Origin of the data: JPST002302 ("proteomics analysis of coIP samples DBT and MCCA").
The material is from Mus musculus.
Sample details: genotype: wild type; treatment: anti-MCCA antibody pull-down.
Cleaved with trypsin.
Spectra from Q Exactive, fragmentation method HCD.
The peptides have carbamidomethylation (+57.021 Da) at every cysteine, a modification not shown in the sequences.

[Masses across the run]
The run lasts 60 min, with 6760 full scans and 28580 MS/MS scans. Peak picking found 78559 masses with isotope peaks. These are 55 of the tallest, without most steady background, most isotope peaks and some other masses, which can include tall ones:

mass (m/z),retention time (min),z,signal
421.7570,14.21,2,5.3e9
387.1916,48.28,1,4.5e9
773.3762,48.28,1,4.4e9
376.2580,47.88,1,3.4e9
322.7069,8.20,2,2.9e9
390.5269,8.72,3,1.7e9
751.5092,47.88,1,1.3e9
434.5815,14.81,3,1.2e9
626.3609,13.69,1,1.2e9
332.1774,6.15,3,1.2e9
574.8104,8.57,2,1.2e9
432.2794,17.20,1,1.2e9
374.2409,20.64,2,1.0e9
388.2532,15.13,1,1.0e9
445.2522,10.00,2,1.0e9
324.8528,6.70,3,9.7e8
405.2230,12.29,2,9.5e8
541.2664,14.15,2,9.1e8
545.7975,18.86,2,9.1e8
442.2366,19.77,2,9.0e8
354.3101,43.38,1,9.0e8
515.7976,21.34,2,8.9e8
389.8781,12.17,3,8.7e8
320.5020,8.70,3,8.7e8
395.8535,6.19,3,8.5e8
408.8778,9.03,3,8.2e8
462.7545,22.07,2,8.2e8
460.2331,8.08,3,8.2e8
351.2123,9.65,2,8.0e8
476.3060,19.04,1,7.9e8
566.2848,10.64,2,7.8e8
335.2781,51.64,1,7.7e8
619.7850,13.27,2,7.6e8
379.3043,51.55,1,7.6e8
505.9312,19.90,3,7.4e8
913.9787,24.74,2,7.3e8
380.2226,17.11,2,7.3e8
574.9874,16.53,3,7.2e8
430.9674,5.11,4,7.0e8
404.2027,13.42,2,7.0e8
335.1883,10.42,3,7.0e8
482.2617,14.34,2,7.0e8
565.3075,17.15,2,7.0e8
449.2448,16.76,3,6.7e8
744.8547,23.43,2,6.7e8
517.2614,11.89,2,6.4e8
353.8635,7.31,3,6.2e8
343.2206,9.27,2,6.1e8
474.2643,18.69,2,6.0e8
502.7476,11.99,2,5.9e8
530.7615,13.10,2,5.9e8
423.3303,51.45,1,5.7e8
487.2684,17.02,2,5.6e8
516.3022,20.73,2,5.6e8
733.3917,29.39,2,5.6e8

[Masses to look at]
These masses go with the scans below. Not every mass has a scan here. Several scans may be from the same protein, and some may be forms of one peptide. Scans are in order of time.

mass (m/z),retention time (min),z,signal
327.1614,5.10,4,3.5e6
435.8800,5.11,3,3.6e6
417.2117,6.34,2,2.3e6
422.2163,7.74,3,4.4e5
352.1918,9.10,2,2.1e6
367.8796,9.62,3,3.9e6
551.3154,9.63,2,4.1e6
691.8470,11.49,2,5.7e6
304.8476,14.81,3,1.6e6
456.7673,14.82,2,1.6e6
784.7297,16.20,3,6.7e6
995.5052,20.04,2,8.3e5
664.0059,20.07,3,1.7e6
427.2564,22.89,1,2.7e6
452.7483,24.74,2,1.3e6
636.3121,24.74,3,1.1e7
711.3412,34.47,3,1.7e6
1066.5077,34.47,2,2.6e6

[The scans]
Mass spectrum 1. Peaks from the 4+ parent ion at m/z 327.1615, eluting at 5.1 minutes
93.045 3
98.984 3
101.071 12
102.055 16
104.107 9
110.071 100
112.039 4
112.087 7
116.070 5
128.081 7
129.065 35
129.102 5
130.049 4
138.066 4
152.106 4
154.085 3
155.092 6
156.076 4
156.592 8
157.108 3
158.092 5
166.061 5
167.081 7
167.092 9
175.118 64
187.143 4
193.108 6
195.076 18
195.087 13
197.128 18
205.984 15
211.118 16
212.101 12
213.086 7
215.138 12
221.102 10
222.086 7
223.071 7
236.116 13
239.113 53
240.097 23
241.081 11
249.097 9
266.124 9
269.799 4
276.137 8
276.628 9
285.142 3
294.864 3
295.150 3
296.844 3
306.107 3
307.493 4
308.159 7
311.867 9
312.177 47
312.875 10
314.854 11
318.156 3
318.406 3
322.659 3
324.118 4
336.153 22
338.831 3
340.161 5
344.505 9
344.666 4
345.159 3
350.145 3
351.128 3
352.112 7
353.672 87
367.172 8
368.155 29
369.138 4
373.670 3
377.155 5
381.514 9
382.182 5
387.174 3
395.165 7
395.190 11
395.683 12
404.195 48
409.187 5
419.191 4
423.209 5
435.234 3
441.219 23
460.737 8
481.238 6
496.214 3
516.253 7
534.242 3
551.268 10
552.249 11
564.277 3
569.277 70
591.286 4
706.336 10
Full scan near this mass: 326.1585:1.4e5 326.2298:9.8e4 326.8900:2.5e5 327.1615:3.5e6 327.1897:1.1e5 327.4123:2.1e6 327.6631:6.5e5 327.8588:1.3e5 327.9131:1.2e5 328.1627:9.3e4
Top candidate: QQELTHQEHR 99%
Annotated peaks: [(101.07, "a1"), (102.06, "imm E"), (110.07, "imm H"), (112.09, "imm R-NH3"), (156.59, "y2++"), (157.11, "y1-H2O"), (158.09, "y1-NH3"), (175.12, "y1"), (187.14, "internal-LT-CO"), (197.13, "internal-LT-H2O"), (215.14, "internal-LT"), (236.12, "y5+++"), (239.11, "b2-H2O"), (240.10, "b2-NH3"), (266.12, "internal-HQ"), (269.80, "y6+++"), (276.14, "y4-H2O++"), (276.63, "y4-NH3++"), (285.14, "y4++"), (295.15, "y2-NH3"), (307.49, "y7+++"), (312.18, "y2"), (322.66, "parent-H2O++++"), (344.67, "y5-H2O++"), (345.16, "y5-NH3++"), (353.67, "y5++"), (367.17, "internal-THQ"), (368.16, "b3-H2O"), (369.14, "b3-NH3"), (377.16, "internal-HQE-H2O"), (395.17, "internal-HQE"), (395.19, "y6-H2O++"), (395.68, "y6-NH3++"), (404.20, "y6++"), (423.21, "y3-H2O"), (441.22, "y3"), (460.74, "y7++"), (481.24, "b4-H2O"), (496.21, "internal-THQE"), (516.25, "y8-H2O++"), (551.27, "y4-H2O"), (552.25, "y4-NH3"), (569.28, "y4"), (706.34, "y5")]

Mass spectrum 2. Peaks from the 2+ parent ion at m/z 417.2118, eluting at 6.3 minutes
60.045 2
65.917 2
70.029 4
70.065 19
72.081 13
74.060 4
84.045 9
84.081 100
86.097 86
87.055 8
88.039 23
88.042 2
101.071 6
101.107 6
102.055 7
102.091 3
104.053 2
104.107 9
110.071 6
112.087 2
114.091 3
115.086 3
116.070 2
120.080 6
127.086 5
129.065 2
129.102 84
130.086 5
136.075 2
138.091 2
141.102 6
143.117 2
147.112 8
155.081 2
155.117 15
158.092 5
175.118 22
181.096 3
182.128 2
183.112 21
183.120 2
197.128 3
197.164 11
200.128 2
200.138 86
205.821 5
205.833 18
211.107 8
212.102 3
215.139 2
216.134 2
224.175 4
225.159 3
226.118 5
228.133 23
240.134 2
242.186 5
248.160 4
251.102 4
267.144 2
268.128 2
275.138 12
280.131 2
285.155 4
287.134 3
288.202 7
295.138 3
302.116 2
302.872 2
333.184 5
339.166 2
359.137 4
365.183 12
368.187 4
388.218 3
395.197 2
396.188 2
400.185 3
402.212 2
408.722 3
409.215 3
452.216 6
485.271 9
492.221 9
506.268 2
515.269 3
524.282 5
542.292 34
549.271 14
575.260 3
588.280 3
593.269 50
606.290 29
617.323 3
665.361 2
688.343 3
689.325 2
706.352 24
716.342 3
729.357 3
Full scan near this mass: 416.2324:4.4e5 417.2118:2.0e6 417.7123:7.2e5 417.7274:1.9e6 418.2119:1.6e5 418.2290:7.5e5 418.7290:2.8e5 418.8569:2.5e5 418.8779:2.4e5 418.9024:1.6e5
Top candidate: NLGPGM[+15.9949]TK 99%
Annotated peaks: [(70.07, "imm P"), (74.06, "imm T"), (84.08, "imm K-NH3"), (86.10, "imm L/I"), (87.06, "a1"), (101.11, "imm K"), (104.05, "imm M"), (129.10, "y1-H2O"), (130.09, "y1-NH3"), (147.11, "y1"), (200.14, "a2"), (211.11, "b2-NH3"), (212.10, "internal-GPG"), (228.13, "b2"), (248.16, "y2"), (267.14, "b3-H2O"), (268.13, "b3-NH3"), (275.14, "y5++"), (285.16, "b3"), (295.14, "y6-NH3++"), (302.12, "internal-PGM[+15.9949]"), (359.14, "internal-GPGM[+15.9949]"), (365.18, "b4-NH3"), (388.22, "y4-CH4SO"), (395.20, "y3"), (452.22, "y4"), (485.27, "y5-CH4SO"), (542.29, "y6-CH4SO"), (549.27, "y5"), (588.28, "y6-H2O"), (606.29, "y6")]

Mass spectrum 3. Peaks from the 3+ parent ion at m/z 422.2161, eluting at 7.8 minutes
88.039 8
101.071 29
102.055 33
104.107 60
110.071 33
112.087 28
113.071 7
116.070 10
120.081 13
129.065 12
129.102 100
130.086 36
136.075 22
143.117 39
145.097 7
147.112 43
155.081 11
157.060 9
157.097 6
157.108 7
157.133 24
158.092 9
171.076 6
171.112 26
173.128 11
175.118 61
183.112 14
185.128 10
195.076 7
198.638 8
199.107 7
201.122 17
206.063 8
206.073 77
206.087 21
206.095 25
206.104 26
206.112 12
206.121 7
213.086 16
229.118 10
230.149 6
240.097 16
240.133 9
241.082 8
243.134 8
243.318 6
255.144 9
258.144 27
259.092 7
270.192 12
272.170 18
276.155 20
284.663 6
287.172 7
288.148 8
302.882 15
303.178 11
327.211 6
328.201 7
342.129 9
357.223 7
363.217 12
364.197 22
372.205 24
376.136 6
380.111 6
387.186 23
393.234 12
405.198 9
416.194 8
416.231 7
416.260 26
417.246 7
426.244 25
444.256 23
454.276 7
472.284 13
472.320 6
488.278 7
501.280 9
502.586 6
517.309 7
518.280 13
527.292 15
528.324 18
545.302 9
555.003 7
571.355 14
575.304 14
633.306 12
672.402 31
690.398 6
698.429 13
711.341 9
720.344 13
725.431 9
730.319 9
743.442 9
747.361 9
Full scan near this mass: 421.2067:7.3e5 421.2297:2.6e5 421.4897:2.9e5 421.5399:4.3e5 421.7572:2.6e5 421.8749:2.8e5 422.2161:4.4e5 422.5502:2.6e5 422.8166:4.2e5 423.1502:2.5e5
Top candidate: RLSSTSDIEEK 99%
Annotated peaks: [(88.04, "imm D"), (102.06, "imm E"), (112.09, "imm R-NH3"), (129.10, "y1-H2O"), (130.09, "y1-NH3"), (147.11, "y1"), (258.14, "y2-H2O"), (270.19, "b2"), (276.16, "y2"), (357.22, "b3"), (387.19, "y3-H2O"), (405.20, "y3"), (416.26, "a4"), (426.24, "b4-H2O"), (444.26, "b4"), (517.31, "a5"), (518.28, "y4"), (527.29, "b5-H2O"), (545.30, "b5"), (633.31, "y5"), (720.34, "y6"), (747.36, "b7")]

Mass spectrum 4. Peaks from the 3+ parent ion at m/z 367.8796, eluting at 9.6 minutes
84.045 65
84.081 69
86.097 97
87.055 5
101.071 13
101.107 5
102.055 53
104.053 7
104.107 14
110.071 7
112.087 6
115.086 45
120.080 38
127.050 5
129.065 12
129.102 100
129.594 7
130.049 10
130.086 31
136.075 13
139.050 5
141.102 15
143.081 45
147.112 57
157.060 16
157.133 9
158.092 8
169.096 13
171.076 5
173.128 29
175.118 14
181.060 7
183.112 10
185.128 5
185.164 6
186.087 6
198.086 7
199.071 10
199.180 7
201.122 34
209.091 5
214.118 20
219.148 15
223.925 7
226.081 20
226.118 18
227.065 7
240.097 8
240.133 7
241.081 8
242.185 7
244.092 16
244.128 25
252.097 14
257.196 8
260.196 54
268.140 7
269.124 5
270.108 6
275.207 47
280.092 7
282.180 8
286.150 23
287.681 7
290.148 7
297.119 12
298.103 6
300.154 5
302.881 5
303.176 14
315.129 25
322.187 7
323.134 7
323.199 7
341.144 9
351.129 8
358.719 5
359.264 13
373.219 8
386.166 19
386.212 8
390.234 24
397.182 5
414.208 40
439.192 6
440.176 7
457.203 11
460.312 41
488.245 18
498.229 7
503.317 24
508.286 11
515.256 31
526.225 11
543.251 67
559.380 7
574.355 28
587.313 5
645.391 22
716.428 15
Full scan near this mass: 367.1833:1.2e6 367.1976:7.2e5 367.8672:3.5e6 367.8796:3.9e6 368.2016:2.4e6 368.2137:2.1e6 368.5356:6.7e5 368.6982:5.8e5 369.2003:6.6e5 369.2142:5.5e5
Top candidate: ANSLAAALDKK 99%
Annotated peaks: [(84.08, "imm K-NH3"), (86.10, "imm L/I"), (87.06, "imm N"), (101.11, "imm K"), (129.10, "y1-H2O"), (129.59, "y2-NH3++"), (130.09, "y1-NH3"), (147.11, "y1"), (158.09, "a2"), (186.09, "b2"), (214.12, "internal-AAA"), (257.20, "y2-H2O"), (275.21, "y2"), (287.68, "y5++"), (300.15, "internal-ALD"), (323.20, "y6++"), (358.72, "y7++"), (390.23, "y3"), (503.32, "y4"), (574.36, "y5"), (645.39, "y6"), (716.43, "y7")]
Apparently also in the isolation window: REQEVTVLK, 3+, precursor 367.88. Ions: y2 260.20, b2 286.15, y3 359.26, b3 414.21, y4 460.31, b4 543.25, y5 559.38

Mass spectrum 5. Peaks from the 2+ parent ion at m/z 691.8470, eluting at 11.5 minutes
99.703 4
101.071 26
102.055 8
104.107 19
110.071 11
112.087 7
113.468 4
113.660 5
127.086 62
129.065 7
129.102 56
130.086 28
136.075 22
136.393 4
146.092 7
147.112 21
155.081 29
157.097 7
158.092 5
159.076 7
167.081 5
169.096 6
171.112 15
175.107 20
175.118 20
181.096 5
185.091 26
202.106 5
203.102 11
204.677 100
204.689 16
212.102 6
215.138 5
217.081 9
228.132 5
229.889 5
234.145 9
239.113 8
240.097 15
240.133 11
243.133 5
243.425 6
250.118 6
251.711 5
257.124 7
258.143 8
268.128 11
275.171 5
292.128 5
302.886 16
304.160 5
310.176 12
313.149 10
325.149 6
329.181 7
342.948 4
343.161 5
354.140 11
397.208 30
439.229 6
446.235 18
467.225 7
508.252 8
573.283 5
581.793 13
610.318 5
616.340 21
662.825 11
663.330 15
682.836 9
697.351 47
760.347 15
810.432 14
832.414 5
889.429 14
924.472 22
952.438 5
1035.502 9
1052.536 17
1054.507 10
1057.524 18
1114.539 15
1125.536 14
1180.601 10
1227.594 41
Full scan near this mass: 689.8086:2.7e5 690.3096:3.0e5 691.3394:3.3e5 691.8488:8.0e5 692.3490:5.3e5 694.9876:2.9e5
Top candidate: TTQQNISNVSYK 99%
Annotated peaks: [(101.07, "imm Q"), (129.10, "y1-H2O"), (130.09, "y1-NH3"), (136.08, "imm Y"), (147.11, "y1"), (175.11, "a2"), (185.09, "b2-H2O"), (203.10, "b2"), (310.18, "y2"), (313.15, "b3-H2O"), (397.21, "y3"), (581.79, "y10-H2O++"), (610.32, "y5"), (682.84, "parent-H2O++"), (697.35, "y6"), (810.43, "y7"), (924.47, "y8"), (1035.50, "y9-NH3"), (1052.54, "y9"), (1180.60, "y10")]

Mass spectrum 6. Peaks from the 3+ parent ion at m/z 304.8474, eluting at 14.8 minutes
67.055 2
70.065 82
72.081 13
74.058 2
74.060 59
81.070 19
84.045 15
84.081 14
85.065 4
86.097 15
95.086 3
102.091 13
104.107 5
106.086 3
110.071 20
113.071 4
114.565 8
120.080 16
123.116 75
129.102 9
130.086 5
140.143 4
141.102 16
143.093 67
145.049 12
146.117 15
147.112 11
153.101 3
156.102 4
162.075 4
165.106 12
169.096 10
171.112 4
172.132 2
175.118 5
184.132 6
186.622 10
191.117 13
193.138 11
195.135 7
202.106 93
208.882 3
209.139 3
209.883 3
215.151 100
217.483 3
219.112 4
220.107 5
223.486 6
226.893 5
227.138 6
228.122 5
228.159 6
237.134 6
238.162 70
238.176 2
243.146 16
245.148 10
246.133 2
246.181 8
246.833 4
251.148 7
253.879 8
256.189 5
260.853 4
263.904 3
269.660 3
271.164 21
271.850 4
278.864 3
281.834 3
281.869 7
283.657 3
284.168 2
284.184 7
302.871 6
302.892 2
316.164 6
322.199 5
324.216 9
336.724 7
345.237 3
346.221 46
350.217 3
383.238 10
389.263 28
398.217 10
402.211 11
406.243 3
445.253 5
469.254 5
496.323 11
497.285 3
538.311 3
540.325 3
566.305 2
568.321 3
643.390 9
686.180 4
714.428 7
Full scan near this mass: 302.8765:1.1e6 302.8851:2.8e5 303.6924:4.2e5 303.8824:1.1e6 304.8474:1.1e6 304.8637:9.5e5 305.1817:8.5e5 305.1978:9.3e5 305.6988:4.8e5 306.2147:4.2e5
Top candidate: TPAFLHVK 99%
Annotated peaks: [(70.07, "imm P"), (72.08, "imm V"), (74.06, "y1++"), (84.08, "imm K-NH3"), (86.10, "imm L/I"), (110.07, "imm H"), (120.08, "imm F"), (129.10, "y1-H2O"), (130.09, "y1-NH3"), (147.11, "y1"), (171.11, "a2"), (246.18, "y2"), (271.16, "y7+++"), (316.16, "internal-PAF"), (322.20, "y5++"), (350.22, "internal-LHV"), (383.24, "y3"), (398.22, "internal-FLH"), (406.24, "y7++"), (469.25, "internal-AFLH"), (496.32, "y4"), (497.29, "internal-FLHV"), (566.31, "internal-PAFLH"), (643.39, "y5"), (714.43, "y6")]

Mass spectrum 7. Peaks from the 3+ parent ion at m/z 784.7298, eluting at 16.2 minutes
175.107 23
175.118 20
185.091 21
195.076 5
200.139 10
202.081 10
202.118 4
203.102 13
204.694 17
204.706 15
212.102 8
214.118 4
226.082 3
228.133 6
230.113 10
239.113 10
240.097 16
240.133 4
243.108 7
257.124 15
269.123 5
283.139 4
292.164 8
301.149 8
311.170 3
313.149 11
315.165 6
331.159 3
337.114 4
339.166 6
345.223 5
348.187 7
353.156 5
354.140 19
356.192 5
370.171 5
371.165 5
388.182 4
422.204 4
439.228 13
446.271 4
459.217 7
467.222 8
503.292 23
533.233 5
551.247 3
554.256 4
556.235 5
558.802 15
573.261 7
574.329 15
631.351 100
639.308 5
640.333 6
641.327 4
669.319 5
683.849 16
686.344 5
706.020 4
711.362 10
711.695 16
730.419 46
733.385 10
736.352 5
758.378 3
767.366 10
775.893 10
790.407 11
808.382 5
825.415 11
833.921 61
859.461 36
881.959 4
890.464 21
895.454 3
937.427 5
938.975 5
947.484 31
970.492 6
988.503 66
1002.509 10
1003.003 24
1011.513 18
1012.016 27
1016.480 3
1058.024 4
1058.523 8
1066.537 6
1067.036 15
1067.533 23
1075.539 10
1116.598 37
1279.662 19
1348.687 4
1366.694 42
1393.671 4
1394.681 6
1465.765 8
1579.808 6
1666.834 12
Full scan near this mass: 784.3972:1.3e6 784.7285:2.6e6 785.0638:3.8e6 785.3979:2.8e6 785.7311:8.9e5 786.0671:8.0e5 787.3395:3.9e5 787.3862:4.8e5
Against scan 5, this peptide measures about 969.49 Da heavier. Shared peaks include that scan's b2. Shifted by that mass: that scan's y1 to 1116.60 (y11 here), y2 to 1279.66 (y12 here), y3 to 1366.69 (y13 here), y5 to 1579.81 (y15 here), y6 to 1666.83 (y16 here).
Top candidate: TTQQNISNVSYKEEVGAGTAVR 99%
Annotated peaks: [(175.11, "a2"), (175.12, "y1"), (185.09, "b2-H2O"), (200.14, "internal-NI-CO"), (202.08, "internal-SN"), (202.12, "internal-TQ-CO"), (203.10, "b2"), (212.10, "internal-TQ-H2O"), (214.12, "internal-NV"), (228.13, "internal-NI"), (230.11, "internal-TQ"), (243.11, "internal-QN"), (257.12, "internal-QQ"), (283.14, "internal-SNV-H2O"), (292.16, "internal-YK"), (301.15, "internal-SNV"), (313.15, "b3-H2O"), (315.17, "internal-NIS"), (331.16, "b3"), (345.22, "y3"), (356.19, "internal-QNI"), (371.17, "internal-QQN"), (388.18, "internal-SNVS"), (446.27, "y4"), (459.22, "b4"), (503.29, "y5"), (556.24, "b5-NH3"), (558.80, "y11++"), (573.26, "b5"), (574.33, "y6"), (631.35, "y7"), (640.33, "y12++"), (669.32, "b6-NH3"), (683.85, "y13++"), (686.34, "b6"), (730.42, "y8"), (733.39, "y14++"), (790.41, "y15++"), (825.42, "y16-NH3++"), (833.92, "y16++"), (859.46, "y9"), (890.46, "y17++"), (938.98, "y18-NH3++"), (947.48, "y18++"), (970.49, "y10-H2O"), (988.50, "y10"), (1002.51, "y19-H2O++"), (1003.00, "y19-NH3++"), (1011.51, "y19++"), (1012.02, "y19++ isotope"), (1066.54, "y20-H2O++"), (1067.04, "y20-NH3++"), (1067.53, "y20-NH3++ isotope"), (1075.54, "y20++"), (1116.60, "y11"), (1279.66, "y12"), (1348.69, "y13-H2O"), (1366.69, "y13"), (1465.77, "y14"), (1579.81, "y15"), (1666.83, "y16")]

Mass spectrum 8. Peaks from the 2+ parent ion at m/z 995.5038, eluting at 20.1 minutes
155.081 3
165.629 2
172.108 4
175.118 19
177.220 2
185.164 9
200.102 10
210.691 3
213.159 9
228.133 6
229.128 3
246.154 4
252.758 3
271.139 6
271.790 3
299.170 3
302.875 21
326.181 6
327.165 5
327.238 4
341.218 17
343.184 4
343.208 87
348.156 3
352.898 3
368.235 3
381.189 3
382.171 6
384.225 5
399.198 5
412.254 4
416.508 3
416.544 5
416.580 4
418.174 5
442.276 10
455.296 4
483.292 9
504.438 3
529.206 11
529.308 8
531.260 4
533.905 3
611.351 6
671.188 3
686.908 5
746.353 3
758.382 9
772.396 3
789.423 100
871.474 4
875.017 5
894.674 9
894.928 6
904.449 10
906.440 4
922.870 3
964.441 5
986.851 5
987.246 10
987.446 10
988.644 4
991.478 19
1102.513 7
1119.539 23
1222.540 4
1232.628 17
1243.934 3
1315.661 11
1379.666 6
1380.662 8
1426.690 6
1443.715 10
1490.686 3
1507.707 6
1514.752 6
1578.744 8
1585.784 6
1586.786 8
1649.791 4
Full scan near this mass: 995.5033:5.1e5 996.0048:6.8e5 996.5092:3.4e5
Top candidate: LVQAAQM[+15.9949]LQSDPYSVPAR 99%
Annotated peaks: [(172.11, "internal-QA-CO"), (175.12, "y1"), (185.16, "a2"), (200.10, "internal-QA"), (213.16, "b2"), (228.13, "internal-VQ"), (229.13, "y2-NH3"), (246.15, "y2"), (271.14, "internal-QAA"), (299.17, "internal-VQA"), (326.18, "y3-NH3"), (341.22, "b3"), (343.21, "y3"), (348.16, "internal-PYS"), (399.20, "internal-QAAQ"), (412.25, "b4"), (418.17, "internal-AAQM[+15.9949]"), (442.28, "y4"), (455.30, "a5"), (483.29, "b5"), (529.31, "y5"), (611.35, "b6"), (758.38, "b7"), (772.40, "y7-NH3"), (789.42, "y7"), (871.47, "b8"), (904.45, "y8"), (991.48, "y9"), (1102.51, "y10-NH3"), (1119.54, "y10"), (1232.63, "y11"), (1315.66, "y12-CH4SO"), (1379.67, "y12"), (1380.66, "y12 isotope"), (1443.72, "y13-CH4SO"), (1490.69, "y13-NH3"), (1507.71, "y13"), (1514.75, "y14-CH4SO"), (1578.74, "y14"), (1585.78, "y15-CH4SO"), (1586.79, "y15-CH4SO isotope"), (1649.79, "y15")]

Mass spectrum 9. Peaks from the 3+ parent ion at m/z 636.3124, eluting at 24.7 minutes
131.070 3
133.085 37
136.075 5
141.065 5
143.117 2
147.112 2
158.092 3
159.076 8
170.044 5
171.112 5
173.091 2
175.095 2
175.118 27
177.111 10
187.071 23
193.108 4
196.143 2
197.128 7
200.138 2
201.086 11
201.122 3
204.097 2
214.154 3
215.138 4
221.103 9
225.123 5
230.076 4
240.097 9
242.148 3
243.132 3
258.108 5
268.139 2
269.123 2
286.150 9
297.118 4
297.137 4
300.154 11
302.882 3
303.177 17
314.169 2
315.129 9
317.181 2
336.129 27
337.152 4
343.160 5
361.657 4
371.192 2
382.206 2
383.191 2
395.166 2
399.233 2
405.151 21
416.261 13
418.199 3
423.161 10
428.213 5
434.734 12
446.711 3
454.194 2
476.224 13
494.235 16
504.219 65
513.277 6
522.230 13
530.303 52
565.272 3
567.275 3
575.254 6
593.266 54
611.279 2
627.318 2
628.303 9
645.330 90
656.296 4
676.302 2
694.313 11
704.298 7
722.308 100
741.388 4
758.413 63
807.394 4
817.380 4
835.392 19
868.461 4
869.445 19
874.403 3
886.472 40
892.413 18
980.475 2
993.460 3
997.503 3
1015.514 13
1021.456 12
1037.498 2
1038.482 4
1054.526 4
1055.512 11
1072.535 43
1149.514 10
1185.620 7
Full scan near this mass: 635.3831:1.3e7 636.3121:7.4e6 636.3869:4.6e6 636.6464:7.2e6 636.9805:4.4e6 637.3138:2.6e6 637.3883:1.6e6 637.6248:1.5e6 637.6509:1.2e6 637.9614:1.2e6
Top candidate: [+26.0157]-HADSAAELAEQIDNLQR 70%; or something else 30%
Annotated peaks: [(158.09, "y1-NH3"), (175.12, "y1"), (286.15, "y2-NH3"), (303.18, "y2"), (314.17, "internal-AEL"), (343.16, "internal-IDN"), (371.19, "internal-EQI"), (399.23, "y3-NH3"), (416.26, "y3"), (434.73, "y7-H2O++"), (446.71, "b9++"), (513.28, "y4-NH3"), (530.30, "y4"), (627.32, "y5-H2O"), (628.30, "y5-NH3"), (645.33, "y5"), (741.39, "y6-NH3"), (758.41, "y6"), (868.46, "y7-H2O"), (869.45, "y7-NH3"), (874.40, "b9-H2O"), (886.47, "y7"), (892.41, "b9"), (993.46, "a10"), (997.50, "y8-H2O"), (1015.51, "y8"), (1021.46, "b10"), (1149.51, "b11")]

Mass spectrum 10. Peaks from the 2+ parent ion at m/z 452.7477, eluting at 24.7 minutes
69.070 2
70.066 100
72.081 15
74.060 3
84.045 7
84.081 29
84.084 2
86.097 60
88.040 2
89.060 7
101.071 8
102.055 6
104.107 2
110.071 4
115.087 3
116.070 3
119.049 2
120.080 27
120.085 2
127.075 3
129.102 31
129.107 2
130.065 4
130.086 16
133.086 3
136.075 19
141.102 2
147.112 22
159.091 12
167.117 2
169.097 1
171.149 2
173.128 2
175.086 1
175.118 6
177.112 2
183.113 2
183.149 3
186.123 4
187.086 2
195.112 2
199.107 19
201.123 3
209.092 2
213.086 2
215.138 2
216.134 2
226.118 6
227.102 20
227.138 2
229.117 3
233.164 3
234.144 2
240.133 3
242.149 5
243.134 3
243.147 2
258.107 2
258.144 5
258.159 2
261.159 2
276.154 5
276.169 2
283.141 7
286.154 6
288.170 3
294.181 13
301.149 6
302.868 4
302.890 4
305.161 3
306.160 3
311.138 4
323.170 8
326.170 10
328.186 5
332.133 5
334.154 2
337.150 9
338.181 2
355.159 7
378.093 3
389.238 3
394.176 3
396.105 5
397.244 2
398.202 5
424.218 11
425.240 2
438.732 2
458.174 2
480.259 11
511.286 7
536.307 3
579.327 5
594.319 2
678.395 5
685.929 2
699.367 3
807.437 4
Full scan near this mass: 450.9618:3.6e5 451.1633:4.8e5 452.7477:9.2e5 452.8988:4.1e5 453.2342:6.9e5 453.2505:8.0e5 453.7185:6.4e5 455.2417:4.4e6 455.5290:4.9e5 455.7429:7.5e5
Top candidate: [+26.0157]-AEVVASRF 40%; or something else 60%
Annotated peaks: [(70.07, "a1"), (72.08, "imm V"), (84.05, "imm E-H2O"), (102.06, "imm E"), (120.08, "imm F"), (199.11, "a2"), (209.09, "b2-H2O"), (227.10, "b2"), (240.13, "internal-VAS-H2O"), (258.14, "internal-VAS"), (305.16, "y2-NH3"), (326.17, "b3"), (328.19, "internal-EVV"), (397.24, "a4"), (425.24, "b4"), (480.26, "y4"), (579.33, "y5"), (678.40, "y6"), (807.44, "y7")]

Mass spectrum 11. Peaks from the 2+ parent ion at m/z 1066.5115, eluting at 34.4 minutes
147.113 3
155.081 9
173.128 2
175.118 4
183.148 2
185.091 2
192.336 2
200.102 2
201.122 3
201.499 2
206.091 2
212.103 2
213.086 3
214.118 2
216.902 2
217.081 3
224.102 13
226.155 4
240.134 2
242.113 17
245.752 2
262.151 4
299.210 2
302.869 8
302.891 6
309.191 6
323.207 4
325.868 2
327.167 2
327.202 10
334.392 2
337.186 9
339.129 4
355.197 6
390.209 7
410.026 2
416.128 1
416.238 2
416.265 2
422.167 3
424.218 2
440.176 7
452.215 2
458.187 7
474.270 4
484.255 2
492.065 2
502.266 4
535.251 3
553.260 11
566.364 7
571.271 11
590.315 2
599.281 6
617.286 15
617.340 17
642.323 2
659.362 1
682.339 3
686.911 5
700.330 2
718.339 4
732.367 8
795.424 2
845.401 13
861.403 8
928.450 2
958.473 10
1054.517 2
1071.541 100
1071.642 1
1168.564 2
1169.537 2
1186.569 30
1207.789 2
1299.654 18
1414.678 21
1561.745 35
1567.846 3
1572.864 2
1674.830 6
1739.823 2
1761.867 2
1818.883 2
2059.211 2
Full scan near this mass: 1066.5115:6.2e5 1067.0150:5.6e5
Top candidate: TDPGSIFDIDPLEDNIQSR 99%
Annotated peaks: [(155.08, "internal-PG"), (173.13, "internal-SI-CO"), (175.12, "y1"), (185.09, "internal-DP-CO"), (201.12, "internal-SI"), (213.09, "internal-DP"), (217.08, "b2"), (224.10, "internal-PGS-H2O"), (242.11, "internal-PGS"), (262.15, "y2"), (355.20, "internal-PGSI"), (390.21, "y3"), (440.18, "b5-H2O"), (458.19, "b5"), (502.27, "internal-PGSIF"), (553.26, "b6-H2O"), (571.27, "b6"), (617.34, "y5"), (682.34, "internal-PLEDNI"), (700.33, "b7-H2O"), (718.34, "b7"), (732.37, "y6"), (861.40, "y7"), (958.47, "y17++"), (1054.52, "y9-NH3"), (1071.54, "y9"), (1168.56, "y10-H2O"), (1169.54, "y10-NH3"), (1186.57, "y10"), (1299.65, "y11"), (1414.68, "y12"), (1561.75, "y13"), (1674.83, "y14"), (1761.87, "y15"), (1818.88, "y16")]

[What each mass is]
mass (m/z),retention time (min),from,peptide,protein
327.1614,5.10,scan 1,QQELTHQEHR,Vcl
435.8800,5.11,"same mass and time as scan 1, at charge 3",QQELTHQEHR,Vcl
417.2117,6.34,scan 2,NLGPGM[+15.9949]TK,Vcl
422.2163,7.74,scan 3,RLSSTSDIEEK,Ppp1r12b
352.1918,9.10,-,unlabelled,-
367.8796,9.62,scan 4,ANSLAAALDKK,Myh3
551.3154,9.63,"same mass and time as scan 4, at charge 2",ANSLAAALDKK,Myh3
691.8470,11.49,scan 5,TTQQNISNVSYK,Nebl
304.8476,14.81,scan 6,TPAFLHVK,Nebl
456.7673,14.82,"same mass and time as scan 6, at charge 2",TPAFLHVK,Nebl
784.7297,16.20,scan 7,TTQQNISNVSYKEEVGAGTAVR,Nebl
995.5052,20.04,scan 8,LVQAAQM[+15.9949]LQSDPYSVPAR,Vcl
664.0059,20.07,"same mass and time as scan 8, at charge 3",LVQAAQM[+15.9949]LQSDPYSVPAR,Vcl
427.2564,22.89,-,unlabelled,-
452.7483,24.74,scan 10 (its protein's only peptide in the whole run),[+26.0157]-AEVVASRF (only a guess),"Exo1, if the peptide is right (rests on one peptide)"
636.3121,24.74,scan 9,[+26.0157]-HADSAAELAEQIDNLQR (uncertain),"Myh3, if the peptide is right"
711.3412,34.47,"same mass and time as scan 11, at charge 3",TDPGSIFDIDPLEDNIQSR,Nebl
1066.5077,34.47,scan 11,TDPGSIFDIDPLEDNIQSR,Nebl

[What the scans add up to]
- Scans 1, 2 and 8: 3 peptides of Vinculin (Vcl, Q64727). These scans cover residues 88-105, 163-170 and 179-188 of its 1066 residues.
- Scans 5, 6, 7 and 11: 4 peptides of Nebulette (Nebl, B7ZCI2). These scans cover residues 394-401, 585-606 and 846-864 of its 1014 residues.